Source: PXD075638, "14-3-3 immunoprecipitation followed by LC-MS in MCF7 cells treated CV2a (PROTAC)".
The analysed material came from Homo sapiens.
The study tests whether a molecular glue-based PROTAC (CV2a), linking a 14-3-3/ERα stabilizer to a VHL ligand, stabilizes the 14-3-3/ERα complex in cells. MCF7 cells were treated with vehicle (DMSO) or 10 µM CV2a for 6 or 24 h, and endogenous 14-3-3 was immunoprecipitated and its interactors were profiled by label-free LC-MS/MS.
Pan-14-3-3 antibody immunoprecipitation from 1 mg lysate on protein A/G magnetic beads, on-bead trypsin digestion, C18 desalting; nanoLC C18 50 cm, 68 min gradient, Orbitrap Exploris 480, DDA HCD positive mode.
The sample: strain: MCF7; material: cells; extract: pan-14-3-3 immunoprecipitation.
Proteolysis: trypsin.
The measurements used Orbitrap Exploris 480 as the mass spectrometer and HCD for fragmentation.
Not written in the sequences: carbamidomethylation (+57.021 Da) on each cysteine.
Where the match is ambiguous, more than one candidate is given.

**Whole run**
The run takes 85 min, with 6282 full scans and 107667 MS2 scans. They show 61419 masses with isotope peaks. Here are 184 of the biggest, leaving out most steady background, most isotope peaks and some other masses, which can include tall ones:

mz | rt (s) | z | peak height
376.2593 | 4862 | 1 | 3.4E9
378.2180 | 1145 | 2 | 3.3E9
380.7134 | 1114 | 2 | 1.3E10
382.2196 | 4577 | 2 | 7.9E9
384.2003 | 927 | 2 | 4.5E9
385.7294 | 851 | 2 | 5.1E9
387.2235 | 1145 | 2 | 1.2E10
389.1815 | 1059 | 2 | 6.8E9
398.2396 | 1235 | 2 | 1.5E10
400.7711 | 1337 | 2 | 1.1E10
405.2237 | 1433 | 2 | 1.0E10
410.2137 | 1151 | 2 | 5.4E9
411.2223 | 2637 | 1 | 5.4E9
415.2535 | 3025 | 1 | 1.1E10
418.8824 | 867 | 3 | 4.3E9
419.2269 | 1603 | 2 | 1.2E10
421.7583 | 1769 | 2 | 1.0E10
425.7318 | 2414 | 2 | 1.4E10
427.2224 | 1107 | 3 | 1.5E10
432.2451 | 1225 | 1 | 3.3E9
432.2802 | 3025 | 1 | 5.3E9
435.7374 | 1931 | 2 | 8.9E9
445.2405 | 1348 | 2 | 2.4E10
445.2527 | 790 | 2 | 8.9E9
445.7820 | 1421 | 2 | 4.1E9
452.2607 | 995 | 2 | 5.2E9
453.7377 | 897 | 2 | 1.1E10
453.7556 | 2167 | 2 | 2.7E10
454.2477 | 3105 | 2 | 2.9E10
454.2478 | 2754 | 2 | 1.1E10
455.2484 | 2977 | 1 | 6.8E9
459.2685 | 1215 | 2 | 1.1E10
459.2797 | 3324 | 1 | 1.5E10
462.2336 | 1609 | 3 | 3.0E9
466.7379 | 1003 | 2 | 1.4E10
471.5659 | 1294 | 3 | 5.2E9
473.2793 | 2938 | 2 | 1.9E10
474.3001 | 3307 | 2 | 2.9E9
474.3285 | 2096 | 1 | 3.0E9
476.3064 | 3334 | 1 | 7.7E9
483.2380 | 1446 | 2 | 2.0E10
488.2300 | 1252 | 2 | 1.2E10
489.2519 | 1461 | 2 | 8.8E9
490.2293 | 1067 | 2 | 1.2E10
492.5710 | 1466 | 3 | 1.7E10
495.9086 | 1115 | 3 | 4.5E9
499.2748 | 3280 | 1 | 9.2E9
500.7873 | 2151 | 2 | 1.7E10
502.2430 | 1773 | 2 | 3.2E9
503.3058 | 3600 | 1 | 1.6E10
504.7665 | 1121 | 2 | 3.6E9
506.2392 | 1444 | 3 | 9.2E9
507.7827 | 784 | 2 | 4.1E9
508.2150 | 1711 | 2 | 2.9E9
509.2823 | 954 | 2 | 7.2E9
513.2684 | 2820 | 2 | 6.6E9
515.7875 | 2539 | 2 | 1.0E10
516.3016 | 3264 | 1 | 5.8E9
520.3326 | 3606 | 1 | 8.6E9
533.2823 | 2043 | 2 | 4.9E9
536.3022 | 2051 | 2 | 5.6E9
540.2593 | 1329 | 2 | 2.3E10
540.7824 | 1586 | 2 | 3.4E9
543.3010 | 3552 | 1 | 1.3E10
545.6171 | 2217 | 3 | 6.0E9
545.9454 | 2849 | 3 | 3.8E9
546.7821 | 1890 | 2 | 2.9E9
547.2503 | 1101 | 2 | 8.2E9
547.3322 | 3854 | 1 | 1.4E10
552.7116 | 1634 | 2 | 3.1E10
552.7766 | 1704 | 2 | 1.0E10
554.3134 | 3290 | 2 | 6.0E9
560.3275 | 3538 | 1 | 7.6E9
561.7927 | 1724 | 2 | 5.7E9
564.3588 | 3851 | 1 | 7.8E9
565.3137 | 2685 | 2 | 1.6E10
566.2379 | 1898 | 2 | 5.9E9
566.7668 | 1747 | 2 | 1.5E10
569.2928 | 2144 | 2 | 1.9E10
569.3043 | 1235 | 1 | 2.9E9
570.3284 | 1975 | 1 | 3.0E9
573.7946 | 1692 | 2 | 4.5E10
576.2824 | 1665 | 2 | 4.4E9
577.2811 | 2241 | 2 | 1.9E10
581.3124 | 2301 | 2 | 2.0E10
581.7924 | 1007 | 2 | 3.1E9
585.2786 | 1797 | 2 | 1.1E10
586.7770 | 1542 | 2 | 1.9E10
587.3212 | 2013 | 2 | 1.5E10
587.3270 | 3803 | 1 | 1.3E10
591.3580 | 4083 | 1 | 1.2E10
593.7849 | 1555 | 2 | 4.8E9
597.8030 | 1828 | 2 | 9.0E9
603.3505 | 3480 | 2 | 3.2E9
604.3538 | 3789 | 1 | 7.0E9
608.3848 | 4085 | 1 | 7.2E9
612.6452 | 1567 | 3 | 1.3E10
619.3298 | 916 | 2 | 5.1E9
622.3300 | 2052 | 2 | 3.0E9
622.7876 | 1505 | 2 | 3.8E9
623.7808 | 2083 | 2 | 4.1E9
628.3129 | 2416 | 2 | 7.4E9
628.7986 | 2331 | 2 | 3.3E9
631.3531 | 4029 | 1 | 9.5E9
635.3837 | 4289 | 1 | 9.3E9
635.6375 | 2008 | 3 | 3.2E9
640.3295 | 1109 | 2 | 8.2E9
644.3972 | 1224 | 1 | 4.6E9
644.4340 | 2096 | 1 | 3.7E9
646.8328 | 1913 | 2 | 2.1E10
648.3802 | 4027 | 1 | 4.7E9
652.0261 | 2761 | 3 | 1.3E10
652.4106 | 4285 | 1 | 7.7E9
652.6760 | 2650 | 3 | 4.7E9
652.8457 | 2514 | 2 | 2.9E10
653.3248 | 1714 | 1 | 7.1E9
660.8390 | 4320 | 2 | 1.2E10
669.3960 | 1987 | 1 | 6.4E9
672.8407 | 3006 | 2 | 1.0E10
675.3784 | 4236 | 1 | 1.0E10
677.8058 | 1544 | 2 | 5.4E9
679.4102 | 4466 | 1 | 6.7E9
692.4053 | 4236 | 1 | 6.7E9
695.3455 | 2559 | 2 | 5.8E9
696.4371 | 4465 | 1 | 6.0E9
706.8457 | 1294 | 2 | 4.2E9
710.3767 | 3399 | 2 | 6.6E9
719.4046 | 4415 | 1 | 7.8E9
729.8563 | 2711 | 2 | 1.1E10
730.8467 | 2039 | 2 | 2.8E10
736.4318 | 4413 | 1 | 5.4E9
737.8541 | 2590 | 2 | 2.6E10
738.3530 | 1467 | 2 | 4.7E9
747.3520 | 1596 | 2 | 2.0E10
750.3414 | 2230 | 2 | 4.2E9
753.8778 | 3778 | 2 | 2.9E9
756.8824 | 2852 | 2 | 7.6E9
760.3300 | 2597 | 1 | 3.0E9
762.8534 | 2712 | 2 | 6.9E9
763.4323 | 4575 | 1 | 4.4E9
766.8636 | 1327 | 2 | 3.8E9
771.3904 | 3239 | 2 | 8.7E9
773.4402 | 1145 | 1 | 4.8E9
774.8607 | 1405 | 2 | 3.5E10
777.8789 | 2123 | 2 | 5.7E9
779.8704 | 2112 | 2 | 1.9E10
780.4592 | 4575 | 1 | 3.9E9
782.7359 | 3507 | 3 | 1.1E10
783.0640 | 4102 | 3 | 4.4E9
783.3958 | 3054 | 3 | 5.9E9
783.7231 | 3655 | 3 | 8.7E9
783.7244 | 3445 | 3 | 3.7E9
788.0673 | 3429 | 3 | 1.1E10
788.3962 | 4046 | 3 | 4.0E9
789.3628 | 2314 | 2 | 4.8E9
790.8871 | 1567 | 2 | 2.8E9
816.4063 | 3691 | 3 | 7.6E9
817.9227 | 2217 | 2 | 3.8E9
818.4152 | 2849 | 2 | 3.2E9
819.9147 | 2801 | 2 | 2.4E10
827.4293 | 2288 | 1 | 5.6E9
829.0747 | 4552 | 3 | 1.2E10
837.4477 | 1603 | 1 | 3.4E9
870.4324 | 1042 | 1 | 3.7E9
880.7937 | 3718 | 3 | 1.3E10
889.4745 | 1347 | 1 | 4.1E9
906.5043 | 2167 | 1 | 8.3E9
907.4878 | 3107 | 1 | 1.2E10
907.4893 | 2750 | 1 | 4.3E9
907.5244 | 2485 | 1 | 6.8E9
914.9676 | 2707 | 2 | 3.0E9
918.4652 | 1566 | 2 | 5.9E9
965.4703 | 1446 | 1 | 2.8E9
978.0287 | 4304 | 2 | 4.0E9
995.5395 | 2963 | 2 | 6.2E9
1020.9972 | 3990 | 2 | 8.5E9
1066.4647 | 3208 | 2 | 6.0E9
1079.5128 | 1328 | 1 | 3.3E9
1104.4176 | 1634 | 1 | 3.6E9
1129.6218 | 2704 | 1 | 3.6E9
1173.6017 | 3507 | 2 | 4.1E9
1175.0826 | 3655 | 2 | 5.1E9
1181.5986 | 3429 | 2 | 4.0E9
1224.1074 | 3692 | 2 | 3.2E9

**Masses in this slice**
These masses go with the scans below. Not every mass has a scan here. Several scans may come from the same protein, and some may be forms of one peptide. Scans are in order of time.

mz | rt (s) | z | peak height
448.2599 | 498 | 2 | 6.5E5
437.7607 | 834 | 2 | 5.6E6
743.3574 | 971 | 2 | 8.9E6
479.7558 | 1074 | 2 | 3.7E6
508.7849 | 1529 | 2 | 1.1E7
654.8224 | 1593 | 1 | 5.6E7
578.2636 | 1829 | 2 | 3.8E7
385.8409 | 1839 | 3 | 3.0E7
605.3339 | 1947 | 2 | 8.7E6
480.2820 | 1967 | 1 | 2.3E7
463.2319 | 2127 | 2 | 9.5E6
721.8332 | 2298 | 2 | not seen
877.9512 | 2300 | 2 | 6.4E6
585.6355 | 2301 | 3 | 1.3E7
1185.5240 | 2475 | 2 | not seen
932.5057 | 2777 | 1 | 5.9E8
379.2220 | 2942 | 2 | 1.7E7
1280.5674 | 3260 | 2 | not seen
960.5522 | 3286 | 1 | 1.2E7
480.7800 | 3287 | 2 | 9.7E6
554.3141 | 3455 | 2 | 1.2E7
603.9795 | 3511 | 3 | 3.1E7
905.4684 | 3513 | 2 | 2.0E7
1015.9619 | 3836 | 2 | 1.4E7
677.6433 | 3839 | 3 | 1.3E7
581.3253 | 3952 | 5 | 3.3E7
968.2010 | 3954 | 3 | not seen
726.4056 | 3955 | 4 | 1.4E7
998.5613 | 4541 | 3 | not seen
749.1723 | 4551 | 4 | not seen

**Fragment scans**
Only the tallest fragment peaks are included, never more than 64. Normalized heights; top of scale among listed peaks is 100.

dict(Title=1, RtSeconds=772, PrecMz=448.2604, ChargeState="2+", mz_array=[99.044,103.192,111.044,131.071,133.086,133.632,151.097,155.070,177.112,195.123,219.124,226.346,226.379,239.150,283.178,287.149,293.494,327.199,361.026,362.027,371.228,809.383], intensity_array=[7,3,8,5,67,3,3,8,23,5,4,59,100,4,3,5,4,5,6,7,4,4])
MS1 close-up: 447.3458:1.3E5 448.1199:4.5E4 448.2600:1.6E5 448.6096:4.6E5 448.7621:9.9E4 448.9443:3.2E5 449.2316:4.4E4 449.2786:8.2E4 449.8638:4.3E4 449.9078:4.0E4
First choice: not identified

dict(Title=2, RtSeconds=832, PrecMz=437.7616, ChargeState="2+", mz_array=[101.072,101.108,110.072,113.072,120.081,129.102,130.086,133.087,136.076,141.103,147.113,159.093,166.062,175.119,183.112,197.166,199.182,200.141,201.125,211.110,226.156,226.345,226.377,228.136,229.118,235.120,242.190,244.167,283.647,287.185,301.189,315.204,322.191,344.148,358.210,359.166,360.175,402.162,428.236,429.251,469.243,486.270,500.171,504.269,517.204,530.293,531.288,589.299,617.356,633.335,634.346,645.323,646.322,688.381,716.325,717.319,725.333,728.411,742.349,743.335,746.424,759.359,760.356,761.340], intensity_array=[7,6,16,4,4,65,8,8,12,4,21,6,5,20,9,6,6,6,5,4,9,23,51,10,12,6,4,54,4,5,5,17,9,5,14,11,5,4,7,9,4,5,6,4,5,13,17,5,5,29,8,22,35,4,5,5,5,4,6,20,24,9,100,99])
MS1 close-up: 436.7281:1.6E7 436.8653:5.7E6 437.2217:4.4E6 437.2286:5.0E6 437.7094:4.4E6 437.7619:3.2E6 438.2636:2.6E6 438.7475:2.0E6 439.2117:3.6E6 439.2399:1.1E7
First choice: KLFQGPGK (98%)
Fragment ions: 147.11 y1; 301.19 y3; 358.21 y4; 486.27 y5; 633.34 y6; 746.42 y7; 242.19 b2; 728.41 b7; 129.10 y1-H2O; 130.09 y1-NH3; 469.24 y5-NH3; 235.12 y5-NH3^2; 101.11 a1; 429.25 p-NH3^2; 101.07 immonium Q; 120.08 immonium F

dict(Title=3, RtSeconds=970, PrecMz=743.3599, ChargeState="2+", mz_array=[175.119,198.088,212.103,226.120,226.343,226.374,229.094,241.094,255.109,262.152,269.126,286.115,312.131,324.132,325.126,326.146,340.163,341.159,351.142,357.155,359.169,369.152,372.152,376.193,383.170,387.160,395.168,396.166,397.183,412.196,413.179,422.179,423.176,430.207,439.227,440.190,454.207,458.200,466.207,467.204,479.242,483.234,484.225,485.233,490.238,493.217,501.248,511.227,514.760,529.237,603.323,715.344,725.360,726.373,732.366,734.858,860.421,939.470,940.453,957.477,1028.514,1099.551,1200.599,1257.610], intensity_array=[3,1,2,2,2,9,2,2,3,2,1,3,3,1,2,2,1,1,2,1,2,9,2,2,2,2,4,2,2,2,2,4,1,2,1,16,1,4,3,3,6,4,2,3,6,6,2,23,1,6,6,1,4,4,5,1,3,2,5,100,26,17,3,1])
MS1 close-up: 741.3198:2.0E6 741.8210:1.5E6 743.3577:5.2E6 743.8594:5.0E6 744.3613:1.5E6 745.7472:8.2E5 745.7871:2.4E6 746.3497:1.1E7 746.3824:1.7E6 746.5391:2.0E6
First choice: GGGGGTAAPQELNNSR (99%)
Fragment ions: 175.12 y1; 262.15 y2; 376.19 y3; 490.24 y4; 603.32 y5; 732.37 y6; 860.42 y7; 957.48 y8; 479.24 y8^2; 1028.51 y9; 514.76 y9^2; 1099.55 y10; 1200.60 y11; 1257.61 y12; 229.09 b4; 286.12 b5; 387.16 b6; 458.20 b7; 529.24 b8; 359.17 y3-NH3; 715.34 y6-NH3; 939.47 y8-H2O; 940.45 y8-NH3; 369.15 b6-H2O; 440.19 b7-H2O; 511.23 b8-H2O; 430.21 a7; 226.12 internal PQ; 485.23 internal QELN

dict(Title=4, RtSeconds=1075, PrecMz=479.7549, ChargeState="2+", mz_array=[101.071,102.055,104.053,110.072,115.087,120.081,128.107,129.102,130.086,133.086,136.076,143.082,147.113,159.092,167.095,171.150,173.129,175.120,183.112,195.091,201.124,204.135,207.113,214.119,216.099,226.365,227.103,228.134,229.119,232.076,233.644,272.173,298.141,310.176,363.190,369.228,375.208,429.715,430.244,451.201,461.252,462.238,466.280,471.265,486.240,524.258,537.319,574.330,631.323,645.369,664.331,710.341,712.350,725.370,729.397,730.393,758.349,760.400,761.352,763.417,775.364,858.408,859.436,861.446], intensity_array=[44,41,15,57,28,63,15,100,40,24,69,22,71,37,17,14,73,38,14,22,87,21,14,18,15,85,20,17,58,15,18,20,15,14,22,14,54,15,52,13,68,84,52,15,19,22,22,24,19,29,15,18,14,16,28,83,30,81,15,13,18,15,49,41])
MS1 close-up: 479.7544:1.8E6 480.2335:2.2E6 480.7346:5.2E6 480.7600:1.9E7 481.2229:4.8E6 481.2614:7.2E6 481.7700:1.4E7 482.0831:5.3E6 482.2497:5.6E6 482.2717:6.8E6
First choice: VEVQQPMK (99%)
Fragment ions: 147.11 y1; 375.21 y3; 631.32 y5; 730.39 y6; 859.44 y7; 229.12 b2; 129.10 y1-H2O; 130.09 y1-NH3; 486.24 y4-NH3; 310.18 b3-H2O; 664.33 b6-NH3; 201.12 a2; 101.07 immonium Q; 102.06 immonium E; 104.05 immonium M

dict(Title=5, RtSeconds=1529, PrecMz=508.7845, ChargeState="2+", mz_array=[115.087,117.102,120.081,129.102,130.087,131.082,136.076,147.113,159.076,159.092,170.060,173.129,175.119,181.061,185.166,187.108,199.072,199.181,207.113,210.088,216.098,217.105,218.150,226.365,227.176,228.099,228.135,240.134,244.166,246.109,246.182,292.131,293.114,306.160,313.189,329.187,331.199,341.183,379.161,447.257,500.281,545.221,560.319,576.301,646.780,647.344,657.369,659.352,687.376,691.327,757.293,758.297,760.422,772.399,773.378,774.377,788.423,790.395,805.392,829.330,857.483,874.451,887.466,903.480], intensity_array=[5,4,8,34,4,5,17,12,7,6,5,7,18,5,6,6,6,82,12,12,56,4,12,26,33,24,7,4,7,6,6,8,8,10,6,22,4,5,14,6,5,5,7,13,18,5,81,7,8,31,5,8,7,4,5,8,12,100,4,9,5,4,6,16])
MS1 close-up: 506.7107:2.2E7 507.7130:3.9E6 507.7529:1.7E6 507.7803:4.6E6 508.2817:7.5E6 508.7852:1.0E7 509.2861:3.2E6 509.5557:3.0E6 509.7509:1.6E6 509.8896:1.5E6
First choice: IIVDESNVK (99%)
Fragment ions: 147.11 y1; 246.18 y2; 447.26 y4; 576.30 y5; 691.33 y6; 790.40 y7; 903.48 y8; 227.18 b2; 129.10 y1-H2O; 130.09 y1-NH3; 199.18 a2

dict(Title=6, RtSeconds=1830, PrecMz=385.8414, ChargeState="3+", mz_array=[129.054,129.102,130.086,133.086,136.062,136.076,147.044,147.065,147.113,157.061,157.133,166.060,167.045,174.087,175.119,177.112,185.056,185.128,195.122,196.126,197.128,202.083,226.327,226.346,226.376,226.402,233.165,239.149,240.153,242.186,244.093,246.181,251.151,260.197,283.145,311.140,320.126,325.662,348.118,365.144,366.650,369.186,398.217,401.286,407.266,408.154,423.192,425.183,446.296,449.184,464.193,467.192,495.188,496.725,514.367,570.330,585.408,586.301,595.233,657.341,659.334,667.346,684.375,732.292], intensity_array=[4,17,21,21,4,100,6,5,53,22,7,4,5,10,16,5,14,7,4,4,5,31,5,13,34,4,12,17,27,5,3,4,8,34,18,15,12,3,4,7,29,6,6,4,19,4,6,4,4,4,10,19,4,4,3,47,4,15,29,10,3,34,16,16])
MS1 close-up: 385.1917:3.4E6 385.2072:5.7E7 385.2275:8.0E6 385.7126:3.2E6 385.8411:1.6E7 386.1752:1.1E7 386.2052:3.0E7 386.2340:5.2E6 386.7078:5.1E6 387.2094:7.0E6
First choice: YFLHMCER (99%)
Fragment ions: 175.12 y1; 464.19 y3; 595.23 y4; 732.29 y5; 366.65 y5^2; 423.19 y6^2; 496.73 y7^2; 311.14 b2; 283.15 a2; 398.22 internal FLH; 136.08 immonium Y

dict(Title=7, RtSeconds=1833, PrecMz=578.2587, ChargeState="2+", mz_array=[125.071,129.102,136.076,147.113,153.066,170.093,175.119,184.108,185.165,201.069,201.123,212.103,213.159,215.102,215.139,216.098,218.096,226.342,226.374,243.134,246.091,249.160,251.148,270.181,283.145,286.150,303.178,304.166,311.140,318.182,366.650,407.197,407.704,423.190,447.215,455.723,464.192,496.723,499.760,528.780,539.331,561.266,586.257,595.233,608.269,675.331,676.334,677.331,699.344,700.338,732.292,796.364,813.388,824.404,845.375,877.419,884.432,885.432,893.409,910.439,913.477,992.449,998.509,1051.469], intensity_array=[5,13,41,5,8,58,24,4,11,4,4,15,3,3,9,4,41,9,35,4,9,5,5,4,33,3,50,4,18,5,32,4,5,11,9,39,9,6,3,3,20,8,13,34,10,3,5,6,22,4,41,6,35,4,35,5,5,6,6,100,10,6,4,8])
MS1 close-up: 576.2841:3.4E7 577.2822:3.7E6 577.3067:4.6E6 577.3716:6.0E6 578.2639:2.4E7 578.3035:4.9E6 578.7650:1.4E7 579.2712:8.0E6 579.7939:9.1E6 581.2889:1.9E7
The same neutral mass as scan 6, at another charge and at about the same time. Shared peaks include scan 6's b2, y1, y3, y4, y5, y5^2, y6^2 and y7^2.
First choice: YFLHMCER (99%)
Fragment ions: 175.12 y1; 464.19 y3; 595.23 y4; 732.29 y5; 366.65 y5^2; 845.38 y6; 423.19 y6^2; 992.45 y7; 496.72 y7^2; 311.14 b2; 286.15 y2-H2O; 283.15 a2; 136.08 immonium Y

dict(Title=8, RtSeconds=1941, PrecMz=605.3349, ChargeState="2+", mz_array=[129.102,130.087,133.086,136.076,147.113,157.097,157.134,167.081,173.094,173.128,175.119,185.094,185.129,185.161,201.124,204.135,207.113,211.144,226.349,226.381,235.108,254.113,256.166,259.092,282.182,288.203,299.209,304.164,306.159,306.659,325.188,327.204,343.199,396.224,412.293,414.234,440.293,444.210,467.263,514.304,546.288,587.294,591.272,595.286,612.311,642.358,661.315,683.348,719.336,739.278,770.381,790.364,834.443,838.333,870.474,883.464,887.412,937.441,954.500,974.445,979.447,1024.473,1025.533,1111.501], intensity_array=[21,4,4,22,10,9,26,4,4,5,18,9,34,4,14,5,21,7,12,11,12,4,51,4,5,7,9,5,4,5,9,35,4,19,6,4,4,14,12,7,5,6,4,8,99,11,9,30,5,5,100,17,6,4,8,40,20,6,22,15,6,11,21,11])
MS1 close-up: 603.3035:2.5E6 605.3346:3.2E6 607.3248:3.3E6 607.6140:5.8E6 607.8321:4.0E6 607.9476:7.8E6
First choice: ALAALSAPPNER (99%)
Fragment ions: 175.12 y1; 304.16 y2; 612.31 y5; 683.35 y6; 770.38 y7; 883.46 y8; 954.50 y9; 1025.53 y10; 185.13 b2; 256.17 b3; 327.20 b4; 595.29 y5-NH3; 157.13 a2; 299.21 a4; 173.13 internal LS-CO; 201.12 internal LS; 343.20 internal AALS

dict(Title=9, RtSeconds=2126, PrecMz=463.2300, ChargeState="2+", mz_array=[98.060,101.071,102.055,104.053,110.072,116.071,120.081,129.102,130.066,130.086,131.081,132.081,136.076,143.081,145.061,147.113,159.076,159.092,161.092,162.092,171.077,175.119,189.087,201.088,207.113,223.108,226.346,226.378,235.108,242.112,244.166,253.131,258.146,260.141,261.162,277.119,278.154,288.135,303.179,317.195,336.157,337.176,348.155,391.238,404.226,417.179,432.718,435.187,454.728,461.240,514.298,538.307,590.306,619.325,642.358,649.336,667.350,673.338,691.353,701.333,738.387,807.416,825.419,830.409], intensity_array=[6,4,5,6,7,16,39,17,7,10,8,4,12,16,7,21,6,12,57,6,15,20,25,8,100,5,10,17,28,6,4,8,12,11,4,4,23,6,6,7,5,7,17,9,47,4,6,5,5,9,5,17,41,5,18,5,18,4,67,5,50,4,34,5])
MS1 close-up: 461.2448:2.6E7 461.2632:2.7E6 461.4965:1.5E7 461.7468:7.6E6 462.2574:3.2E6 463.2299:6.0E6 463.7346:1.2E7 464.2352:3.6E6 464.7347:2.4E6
First choice: SFTWSAAR (98%)
Fragment ions: 175.12 y1; 317.20 y3; 404.23 y4; 590.31 y5; 691.35 y6; 235.11 b2; 336.16 b3; 673.34 y6-H2O; 337.18 y6-H2O^2; 207.11 a2; 120.08 immonium F; 159.09 immonium W

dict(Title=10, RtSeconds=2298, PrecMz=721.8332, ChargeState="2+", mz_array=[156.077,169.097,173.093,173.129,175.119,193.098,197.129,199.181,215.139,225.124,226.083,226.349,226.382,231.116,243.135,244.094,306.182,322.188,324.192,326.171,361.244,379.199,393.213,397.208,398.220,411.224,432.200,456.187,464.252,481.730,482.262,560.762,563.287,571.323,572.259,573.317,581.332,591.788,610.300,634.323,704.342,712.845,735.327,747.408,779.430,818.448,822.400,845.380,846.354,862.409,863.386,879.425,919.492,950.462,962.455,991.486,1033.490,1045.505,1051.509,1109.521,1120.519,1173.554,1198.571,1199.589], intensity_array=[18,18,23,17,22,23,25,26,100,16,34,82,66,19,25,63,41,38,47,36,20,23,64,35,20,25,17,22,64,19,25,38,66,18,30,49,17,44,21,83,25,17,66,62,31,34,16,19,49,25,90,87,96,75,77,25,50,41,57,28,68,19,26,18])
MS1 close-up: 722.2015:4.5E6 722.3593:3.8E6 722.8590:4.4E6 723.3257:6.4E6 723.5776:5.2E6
First choice: ENFTAGSDCVTLK isolated at M+1 (99%)
Fragment ions: 361.24 y3; 822.40 y7; 879.43 y8; 950.46 y9; 1051.51 y10; 1198.57 y11; 244.09 b2; 1033.49 y10-H2O; 226.08 b2-H2O

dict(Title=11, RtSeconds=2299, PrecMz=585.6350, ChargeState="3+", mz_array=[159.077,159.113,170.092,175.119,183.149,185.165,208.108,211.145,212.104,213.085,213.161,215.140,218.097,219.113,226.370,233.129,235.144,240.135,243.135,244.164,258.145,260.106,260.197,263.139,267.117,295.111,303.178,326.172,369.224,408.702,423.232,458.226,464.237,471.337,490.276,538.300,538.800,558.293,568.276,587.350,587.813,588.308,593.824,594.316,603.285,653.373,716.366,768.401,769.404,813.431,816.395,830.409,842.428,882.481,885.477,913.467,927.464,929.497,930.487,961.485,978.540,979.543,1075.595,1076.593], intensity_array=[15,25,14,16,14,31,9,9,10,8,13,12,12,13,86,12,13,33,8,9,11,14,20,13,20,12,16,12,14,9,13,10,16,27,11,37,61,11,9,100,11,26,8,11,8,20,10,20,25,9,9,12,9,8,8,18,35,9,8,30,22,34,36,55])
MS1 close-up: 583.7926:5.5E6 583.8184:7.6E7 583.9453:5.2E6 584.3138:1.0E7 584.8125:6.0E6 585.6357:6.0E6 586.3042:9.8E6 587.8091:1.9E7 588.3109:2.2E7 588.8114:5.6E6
First choice: ASVYMQPPIDGQAHIK (99%)
Fragment ions: 260.20 y2; 653.37 y6; 768.40 y7; 978.54 y9; 1075.60 y10; 538.30 y10^2; 842.43 y15^2; 159.08 b2; 258.15 b3; 240.14 b3-H2O

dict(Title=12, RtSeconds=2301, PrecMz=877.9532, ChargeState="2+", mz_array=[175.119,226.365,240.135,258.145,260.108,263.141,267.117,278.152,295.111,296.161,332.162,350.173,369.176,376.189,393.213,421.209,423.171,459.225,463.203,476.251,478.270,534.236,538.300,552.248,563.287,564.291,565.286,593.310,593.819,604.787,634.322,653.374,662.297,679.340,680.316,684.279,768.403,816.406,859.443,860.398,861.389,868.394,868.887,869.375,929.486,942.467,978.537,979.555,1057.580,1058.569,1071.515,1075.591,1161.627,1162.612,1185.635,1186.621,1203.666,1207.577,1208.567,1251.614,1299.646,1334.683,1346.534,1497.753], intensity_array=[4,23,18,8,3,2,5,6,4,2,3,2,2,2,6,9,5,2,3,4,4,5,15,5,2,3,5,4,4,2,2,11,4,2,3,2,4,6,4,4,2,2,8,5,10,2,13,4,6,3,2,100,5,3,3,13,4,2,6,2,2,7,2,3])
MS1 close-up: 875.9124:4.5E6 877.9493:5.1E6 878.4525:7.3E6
The same neutral mass as scan 11, in a different charge state and at about the same time. Shared peaks include scan 11's b3, y6, y7, y9, y10 and y10^2.
First choice: ASVYMQPPIDGQAHIK (90%)
Fragment ions: 653.37 y6; 768.40 y7; 978.54 y9; 1075.59 y10; 538.30 y10^2; 1334.68 y12; 1497.75 y13; 258.15 b3; 421.21 b4; 552.25 b5; 680.32 b6; 1057.58 y10-H2O; 1058.57 y10-NH3; 1185.64 y11-H2O; 1186.62 y11-NH3; 593.82 y11-NH3^2; 240.14 b3-H2O; 534.24 b5-H2O; 662.30 b6-H2O; 393.21 a4; 260.11 internal MQ; 263.14 internal VY; 267.12 internal YM-CO; 295.11 internal YM; 332.16 internal SVY-H2O; 350.17 internal SVY; 423.17 internal YMQ

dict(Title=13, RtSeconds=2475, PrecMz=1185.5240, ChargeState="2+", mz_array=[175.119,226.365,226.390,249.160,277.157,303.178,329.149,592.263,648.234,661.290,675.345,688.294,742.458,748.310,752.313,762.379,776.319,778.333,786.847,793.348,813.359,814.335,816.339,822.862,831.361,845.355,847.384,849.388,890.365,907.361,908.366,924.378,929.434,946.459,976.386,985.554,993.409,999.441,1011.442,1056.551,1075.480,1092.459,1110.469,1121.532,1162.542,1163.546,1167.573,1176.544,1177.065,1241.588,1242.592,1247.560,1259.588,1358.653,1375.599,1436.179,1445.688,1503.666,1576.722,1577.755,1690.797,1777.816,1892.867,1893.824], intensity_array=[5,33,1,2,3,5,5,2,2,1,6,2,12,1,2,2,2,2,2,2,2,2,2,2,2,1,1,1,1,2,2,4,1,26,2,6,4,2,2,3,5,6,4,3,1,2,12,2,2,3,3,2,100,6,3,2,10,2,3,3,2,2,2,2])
First choice: YLAEDSNMSVPSEPSSPQSSTR isolated at M+1 (90%)
Fragment ions: 175.12 y1; 675.35 y6; 762.38 y7; 946.46 y9; 1075.48 y10; 1162.54 y11; 1259.59 y12; 1358.65 y13; 1445.69 y14; 1576.72 y15; 1690.80 y16; 1777.82 y17; 1011.44 y19^2; 277.16 b2; 592.26 b5; 793.35 b7; 924.38 b8; 1110.47 b10; 929.43 y9-NH3; 1241.59 y12-H2O; 661.29 b6-H2O; 776.32 b7-NH3; 907.36 b8-NH3; 993.41 b9-H2O; 1092.46 b10-H2O; 249.16 a2; 908.37 b8-NH3 13C; 1163.55 y11 13C; 1242.59 y12-H2O 13C

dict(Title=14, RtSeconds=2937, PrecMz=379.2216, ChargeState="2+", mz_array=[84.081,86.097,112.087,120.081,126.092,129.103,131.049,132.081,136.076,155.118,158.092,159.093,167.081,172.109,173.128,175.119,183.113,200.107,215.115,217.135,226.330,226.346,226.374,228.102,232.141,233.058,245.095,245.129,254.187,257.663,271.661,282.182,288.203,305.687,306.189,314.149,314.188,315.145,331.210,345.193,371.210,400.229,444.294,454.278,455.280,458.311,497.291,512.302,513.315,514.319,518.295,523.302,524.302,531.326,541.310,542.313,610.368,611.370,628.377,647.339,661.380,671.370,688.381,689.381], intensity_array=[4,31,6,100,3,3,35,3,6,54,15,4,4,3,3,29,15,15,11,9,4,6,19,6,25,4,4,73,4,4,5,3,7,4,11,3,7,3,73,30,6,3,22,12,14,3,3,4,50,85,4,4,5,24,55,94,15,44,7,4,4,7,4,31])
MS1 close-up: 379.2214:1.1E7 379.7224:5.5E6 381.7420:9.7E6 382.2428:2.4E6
First choice: FPLAPGR (90%)
Fragment ions: 175.12 y1; 232.14 y2; 400.23 y4; 513.32 y5; 610.37 y6; 305.69 y6^2; 245.13 b2; 158.09 y1-NH3; 215.12 y2-NH3; 217.14 a2; 282.18 internal PLA; 86.10 immonium L/I; 112.09 immonium R-NH3; 120.08 immonium F

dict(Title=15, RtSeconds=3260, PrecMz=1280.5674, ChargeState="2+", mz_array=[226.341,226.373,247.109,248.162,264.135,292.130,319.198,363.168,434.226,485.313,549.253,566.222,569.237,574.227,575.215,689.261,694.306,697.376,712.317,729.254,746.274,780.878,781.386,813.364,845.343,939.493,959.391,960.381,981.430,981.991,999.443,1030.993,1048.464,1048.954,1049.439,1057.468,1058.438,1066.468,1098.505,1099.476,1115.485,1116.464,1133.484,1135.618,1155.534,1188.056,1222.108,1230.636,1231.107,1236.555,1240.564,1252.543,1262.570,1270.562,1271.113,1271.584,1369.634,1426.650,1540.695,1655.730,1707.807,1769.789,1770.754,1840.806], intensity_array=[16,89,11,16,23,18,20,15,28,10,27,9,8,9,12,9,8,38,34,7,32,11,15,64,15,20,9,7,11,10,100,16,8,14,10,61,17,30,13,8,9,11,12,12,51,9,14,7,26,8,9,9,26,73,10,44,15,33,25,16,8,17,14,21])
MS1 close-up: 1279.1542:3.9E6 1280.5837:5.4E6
First choice: no reliable match

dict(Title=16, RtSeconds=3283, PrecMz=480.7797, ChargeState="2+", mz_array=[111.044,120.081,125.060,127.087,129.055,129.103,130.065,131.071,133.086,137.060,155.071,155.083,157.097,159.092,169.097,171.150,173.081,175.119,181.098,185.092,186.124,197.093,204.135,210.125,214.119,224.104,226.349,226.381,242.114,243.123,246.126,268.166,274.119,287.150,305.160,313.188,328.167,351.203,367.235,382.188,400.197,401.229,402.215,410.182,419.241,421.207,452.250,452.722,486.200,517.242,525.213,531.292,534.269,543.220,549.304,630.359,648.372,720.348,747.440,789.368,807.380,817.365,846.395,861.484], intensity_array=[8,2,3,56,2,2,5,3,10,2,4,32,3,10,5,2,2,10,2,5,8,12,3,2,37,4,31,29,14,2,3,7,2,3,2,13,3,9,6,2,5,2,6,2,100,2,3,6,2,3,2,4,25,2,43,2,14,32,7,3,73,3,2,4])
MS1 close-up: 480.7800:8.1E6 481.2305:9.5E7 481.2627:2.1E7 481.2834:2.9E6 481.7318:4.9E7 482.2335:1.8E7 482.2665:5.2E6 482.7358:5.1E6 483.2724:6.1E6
First choice: VNVVPTFGK (99%)
Fragment ions: 204.14 y2; 351.20 y3; 452.25 y4; 549.30 y5; 648.37 y6; 747.44 y7; 861.48 y8; 214.12 b2; 313.19 b3; 129.10 y1-H2O; 531.29 y5-H2O; 630.36 y6-H2O; 197.09 b2-NH3; 186.12 a2; 120.08 immonium F

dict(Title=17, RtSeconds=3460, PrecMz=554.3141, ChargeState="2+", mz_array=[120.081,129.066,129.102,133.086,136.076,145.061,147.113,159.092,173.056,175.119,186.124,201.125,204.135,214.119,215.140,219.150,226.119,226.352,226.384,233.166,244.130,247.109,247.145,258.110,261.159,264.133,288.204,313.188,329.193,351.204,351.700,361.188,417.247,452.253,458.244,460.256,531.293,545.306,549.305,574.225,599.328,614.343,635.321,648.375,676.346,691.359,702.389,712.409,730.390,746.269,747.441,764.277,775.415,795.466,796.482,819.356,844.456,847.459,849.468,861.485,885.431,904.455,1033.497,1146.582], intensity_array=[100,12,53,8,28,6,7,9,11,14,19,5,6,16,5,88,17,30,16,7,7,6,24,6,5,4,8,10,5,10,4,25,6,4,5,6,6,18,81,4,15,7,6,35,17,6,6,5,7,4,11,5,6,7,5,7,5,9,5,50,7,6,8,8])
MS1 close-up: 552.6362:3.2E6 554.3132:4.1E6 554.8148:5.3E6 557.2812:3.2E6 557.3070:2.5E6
Relative to scan 16, this peptide measures about 147.07 Da heavier. Recurring here: that scan's y2, y3, y4, y5, y6, y7 and y8. Shifted by that mass: scan 16's b2 to 361.19 (b3 here), b3 to 460.26 (b4 here).
First choice: FVNVVPTFGK (99%)
Fragment ions: 147.11 y1; 204.14 y2; 351.20 y3; 452.25 y4; 549.31 y5; 648.38 y6; 747.44 y7; 861.49 y8; 247.15 b2; 361.19 b3; 460.26 b4; 129.10 y1-H2O; 186.12 y2-H2O; 531.29 y5-H2O; 844.46 y8-NH3; 219.15 a2; 545.31 p-H2O^2; 214.12 internal VN; 313.19 internal VNV; 120.08 immonium F
Apparently also in the isolation window: AGEAGKLEEVMQELR (3+), giving 129.07 b2; 175.12 y1; 258.11 b3; 288.20 y2; 417.25 y3; 676.35 y5; 775.42 y6; 885.43 b9; 904.46 y7; 1033.50 y8; 1146.58 y9

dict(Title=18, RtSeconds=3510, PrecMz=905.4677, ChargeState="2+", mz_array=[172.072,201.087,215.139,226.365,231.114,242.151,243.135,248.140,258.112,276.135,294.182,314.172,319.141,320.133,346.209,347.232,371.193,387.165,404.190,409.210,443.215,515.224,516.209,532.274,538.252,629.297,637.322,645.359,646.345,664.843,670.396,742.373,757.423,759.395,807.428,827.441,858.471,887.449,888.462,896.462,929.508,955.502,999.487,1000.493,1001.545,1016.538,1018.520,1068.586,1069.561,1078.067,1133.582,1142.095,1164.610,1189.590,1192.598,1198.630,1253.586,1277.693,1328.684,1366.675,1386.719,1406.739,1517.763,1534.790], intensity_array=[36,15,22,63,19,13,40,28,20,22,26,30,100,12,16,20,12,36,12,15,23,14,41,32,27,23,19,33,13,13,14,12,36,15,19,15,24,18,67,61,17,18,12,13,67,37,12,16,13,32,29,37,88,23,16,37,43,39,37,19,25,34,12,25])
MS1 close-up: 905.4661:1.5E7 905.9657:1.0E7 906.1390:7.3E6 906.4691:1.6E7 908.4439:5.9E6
First choice: QFQELYLMSHSVSLK (99%)
Fragment ions: 347.23 y3; 670.40 y6; 757.42 y7; 888.46 y8; 1001.55 y9; 1164.61 y10; 1277.69 y11; 1406.74 y12; 1534.79 y13; 276.14 b2; 404.19 b3; 1517.76 y13-NH3; 759.40 y13-NH3^2; 387.17 b3-NH3; 515.22 b4-H2O; 516.21 b4-NH3; 629.30 b5-NH3; 248.14 a2; 896.46 p-H2O^2; 371.19 internal QEL
Apparently also in the isolation window: LEAELGNM[Oxidation]QGLVEDFK (2+), giving 243.14 b2; 294.18 y2; 314.17 b3; 409.21 y3; 443.22 b4; 538.25 y4; 637.32 y5; 807.43 y7; 1253.59 y11; 1366.68 y12

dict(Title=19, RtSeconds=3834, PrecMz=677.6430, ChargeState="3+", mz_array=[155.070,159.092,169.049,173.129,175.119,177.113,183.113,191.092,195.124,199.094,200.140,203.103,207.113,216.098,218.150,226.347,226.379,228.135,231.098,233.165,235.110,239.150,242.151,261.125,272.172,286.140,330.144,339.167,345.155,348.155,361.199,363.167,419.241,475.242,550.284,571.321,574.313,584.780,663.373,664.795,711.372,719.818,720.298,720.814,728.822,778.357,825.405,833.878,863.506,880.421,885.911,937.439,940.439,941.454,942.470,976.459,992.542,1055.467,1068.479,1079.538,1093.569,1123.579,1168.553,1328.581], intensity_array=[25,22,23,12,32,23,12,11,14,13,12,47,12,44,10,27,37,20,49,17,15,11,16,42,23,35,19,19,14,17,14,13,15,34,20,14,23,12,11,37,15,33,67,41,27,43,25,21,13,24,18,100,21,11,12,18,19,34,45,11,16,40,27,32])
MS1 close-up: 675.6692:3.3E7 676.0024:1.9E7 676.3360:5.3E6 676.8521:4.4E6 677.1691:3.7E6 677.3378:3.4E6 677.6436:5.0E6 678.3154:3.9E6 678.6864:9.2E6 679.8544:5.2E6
First choice: [Acetyl]-AFSQVQCLDDNHVNWR (99%)
Fragment ions: 175.12 y1; 361.20 y2; 475.24 y3; 574.31 y4; 711.37 y5; 825.41 y6; 940.44 y7; 1055.47 y8; 1168.55 y9; 584.78 y9^2; 1328.58 y10; 664.80 y10^2; 728.82 y11^2; 778.36 y12^2; 885.91 y14^2; 261.13 b2; 348.16 b3; 976.46 b8; 719.82 y11-H2O^2; 833.88 y13-NH3^2; 330.14 b3-H2O; 720.30 b12-H2O^2; 200.14 internal QV-CO; 207.11 internal FS-CO; 216.10 internal SQ; 228.14 internal QV; 235.11 internal FS; 345.16 internal FSQ-H2O; 363.17 internal FSQ; 159.09 immonium W

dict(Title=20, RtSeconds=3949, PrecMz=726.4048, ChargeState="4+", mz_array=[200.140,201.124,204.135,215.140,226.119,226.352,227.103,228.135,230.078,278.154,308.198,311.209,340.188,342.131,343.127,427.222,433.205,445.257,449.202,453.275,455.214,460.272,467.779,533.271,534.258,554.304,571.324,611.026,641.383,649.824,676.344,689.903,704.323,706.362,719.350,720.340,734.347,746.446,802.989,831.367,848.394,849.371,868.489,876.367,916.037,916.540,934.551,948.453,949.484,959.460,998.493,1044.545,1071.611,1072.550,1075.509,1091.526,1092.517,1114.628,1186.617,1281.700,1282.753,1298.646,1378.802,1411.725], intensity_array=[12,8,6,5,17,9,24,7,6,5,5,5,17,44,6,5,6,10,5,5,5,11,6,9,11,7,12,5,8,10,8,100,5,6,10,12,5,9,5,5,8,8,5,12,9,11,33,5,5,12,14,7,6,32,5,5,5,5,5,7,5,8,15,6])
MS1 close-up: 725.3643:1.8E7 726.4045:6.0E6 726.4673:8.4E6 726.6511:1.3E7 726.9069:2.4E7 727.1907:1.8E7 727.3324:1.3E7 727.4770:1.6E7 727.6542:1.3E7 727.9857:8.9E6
First choice: GPALAEHPGELPELLPPIHPGLLHLER (90%)
Fragment ions: 554.30 y4; 934.55 y8; 467.78 y8^2; 1071.61 y9; 641.38 y11^2; 1378.80 y12; 689.90 y12^2; 460.27 y12^3; 746.45 y13^2; 802.99 y14^2; 916.04 y16^2; 611.03 y16^3; 226.12 b3; 676.34 b7; 959.46 b10; 1072.55 b11; 1298.65 b13; 649.82 b13^2; 1411.73 b14; 706.36 b14^2; 916.54 y8-H2O; 1044.55 a11; 227.10 internal PE; 308.20 internal LPP; 340.19 internal ELP; 445.26 internal PPIH; 453.28 internal LPEL

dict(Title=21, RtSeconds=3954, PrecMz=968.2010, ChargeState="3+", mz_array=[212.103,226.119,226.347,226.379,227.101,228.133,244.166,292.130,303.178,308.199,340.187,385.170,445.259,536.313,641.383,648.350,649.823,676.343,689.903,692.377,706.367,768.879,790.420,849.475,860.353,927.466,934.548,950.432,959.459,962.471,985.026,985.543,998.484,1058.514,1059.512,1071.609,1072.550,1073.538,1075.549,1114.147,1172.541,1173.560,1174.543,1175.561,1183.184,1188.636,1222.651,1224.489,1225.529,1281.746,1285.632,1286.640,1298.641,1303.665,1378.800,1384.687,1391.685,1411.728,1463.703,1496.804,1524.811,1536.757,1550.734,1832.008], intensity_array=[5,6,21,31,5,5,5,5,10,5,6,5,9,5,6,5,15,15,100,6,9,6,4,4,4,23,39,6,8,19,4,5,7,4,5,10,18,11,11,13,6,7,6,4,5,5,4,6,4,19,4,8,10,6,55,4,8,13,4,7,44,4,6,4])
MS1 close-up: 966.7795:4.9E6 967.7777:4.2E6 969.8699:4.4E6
Same neutral mass as scan 20, at another charge and at about the same time. Recurring here: scan 20's b13^2, b14, b14^2, y8, y9, y11^2, y12 and y12^2.
First choice: GPALAEHPGELPELLPPIHPGLLHLER (90%)
Fragment ions: 934.55 y8; 1071.61 y9; 536.31 y9^2; 1281.75 y11; 641.38 y11^2; 1378.80 y12; 689.90 y12^2; 226.12 b3; 676.34 b7; 959.46 b10; 1072.55 b11; 1298.64 b13; 649.82 b13^2; 1411.73 b14; 706.37 b14^2; 1524.81 b15; 1832.01 b18; 985.03 b19^2; 648.35 a7; 308.20 internal LPP; 340.19 internal ELP; 445.26 internal PPIH

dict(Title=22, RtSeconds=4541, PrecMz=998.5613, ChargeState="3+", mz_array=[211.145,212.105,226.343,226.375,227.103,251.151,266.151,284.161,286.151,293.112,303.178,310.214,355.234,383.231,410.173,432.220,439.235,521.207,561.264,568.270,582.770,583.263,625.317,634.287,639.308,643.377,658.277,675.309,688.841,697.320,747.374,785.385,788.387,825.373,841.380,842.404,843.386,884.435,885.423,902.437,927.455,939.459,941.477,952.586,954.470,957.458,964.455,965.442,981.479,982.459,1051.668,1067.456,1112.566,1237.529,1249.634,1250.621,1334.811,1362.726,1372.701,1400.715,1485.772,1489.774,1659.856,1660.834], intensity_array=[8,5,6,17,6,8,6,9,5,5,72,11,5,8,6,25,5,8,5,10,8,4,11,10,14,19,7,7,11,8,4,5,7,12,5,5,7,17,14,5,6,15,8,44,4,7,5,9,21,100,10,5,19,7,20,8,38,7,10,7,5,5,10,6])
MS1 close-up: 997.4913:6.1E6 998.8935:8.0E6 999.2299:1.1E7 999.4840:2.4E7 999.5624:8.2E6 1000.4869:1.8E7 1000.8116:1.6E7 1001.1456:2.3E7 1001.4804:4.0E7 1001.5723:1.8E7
First choice: GIPMEKEPEPEPIVLPSVVPLVPAGTVAK (60%)
Fragment ions: 643.38 y7; 952.59 y10; 1051.67 y11; 1334.81 y14; 785.39 b7; 1659.86 b15; 639.31 b6-NH3

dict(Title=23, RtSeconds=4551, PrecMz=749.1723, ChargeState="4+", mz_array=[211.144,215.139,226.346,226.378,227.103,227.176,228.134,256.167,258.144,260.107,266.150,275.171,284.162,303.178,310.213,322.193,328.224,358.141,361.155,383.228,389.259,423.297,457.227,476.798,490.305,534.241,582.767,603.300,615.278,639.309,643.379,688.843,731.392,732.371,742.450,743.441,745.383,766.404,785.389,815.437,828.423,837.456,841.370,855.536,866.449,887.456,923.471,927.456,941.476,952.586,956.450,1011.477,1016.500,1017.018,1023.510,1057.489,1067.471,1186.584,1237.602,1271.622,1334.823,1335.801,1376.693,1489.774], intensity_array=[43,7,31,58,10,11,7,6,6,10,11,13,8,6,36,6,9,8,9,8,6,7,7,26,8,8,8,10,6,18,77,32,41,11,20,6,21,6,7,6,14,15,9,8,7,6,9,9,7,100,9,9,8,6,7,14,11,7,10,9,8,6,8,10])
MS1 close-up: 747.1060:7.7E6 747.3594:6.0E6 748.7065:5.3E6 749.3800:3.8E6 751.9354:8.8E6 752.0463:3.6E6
First choice: GIPMEKEPEPEPIVLPSVVPLVPAGTVAK (90%)
Fragment ions: 643.38 y7; 322.19 y7^2; 742.45 y8; 855.54 y9; 952.59 y10; 476.80 y10^2; 1334.82 y14; 785.39 b7; 1011.48 b9; 258.14 internal GTV; 266.15 internal PSV-H2O; 284.16 internal PSV; 310.21 internal PIV; 383.23 internal PSVV; 423.30 internal PIVL

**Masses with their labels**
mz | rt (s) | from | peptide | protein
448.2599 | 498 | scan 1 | unassigned | -
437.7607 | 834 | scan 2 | KLFQGPGK | FAM110C
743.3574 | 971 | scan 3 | GGGGGTAAPQELNNSR | CUEDC1
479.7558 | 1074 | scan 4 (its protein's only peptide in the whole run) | VEVQQPMK | VAV2 (or a close relative) (rests on one peptide)
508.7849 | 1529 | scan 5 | IIVDESNVK | FAM83G
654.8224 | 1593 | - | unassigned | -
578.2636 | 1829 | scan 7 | YFLHMCER | FAM83G
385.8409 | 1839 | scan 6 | YFLHMCER | FAM83G
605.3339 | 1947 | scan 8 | ALAALSAPPNER | FAM110C
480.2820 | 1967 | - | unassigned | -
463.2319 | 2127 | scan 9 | SFTWSAAR | FAM83G
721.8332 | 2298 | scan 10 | ENFTAGSDCVTLK isolated at M+1 | FAM110C
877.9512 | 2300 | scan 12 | ASVYMQPPIDGQAHIK | FAM83G
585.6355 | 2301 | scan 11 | ASVYMQPPIDGQAHIK | FAM83G
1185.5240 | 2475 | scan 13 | YLAEDSNMSVPSEPSSPQSSTR isolated at M+1 | PRP4K
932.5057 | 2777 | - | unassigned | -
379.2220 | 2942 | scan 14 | FPLAPGR | DPH2
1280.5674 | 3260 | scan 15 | unassigned | -
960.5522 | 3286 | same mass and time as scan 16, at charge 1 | VNVVPTFGK | FAU
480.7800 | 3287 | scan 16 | VNVVPTFGK | FAU
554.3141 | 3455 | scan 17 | FVNVVPTFGK | FAU
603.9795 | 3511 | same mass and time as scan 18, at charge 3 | QFQELYLMSHSVSLK | FAM83G
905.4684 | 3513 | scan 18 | QFQELYLMSHSVSLK | FAM83G
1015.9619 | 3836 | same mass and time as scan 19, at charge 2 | [Acetyl]-AFSQVQCLDDNHVNWR | FAM83G
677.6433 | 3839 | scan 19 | [Acetyl]-AFSQVQCLDDNHVNWR | FAM83G
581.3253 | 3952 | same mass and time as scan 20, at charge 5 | GPALAEHPGELPELLPPIHPGLLHLER | FAM83G
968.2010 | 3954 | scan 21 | GPALAEHPGELPELLPPIHPGLLHLER | FAM83G
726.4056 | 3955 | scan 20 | GPALAEHPGELPELLPPIHPGLLHLER | FAM83G
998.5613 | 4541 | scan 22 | GIPMEKEPEPEPIVLPSVVPLVPAGTVAK (uncertain) | FAM83G, if the peptide is right
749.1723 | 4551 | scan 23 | GIPMEKEPEPEPIVLPSVVPLVPAGTVAK | FAM83G

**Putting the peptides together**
- Scans 2, 8 and 10: 3 peptides of Protein FAM110C (FAM110C, Q1W6H9). These scans cover residues 3-14, 125-132 and 235-247 of its 321 residues.
- Scans 5, 6, 7, 9, 11, 12, 18, 19, 20, 21 and 23: 8 peptides of Protein FAM83G (FAM83G, A6ND36). These scans cover residues 2-17, 147-162, 205-221, 272-279, 299-342 and 378-404 of its 823 residues. Scan 22 may belong here too.
- Scans 16 and 17: 2 peptides of Ubiquitin-like FUBI-ribosomal protein eS30 fusion protein (FAU, P62861). These scans cover residues 116-125 of its 133 residues.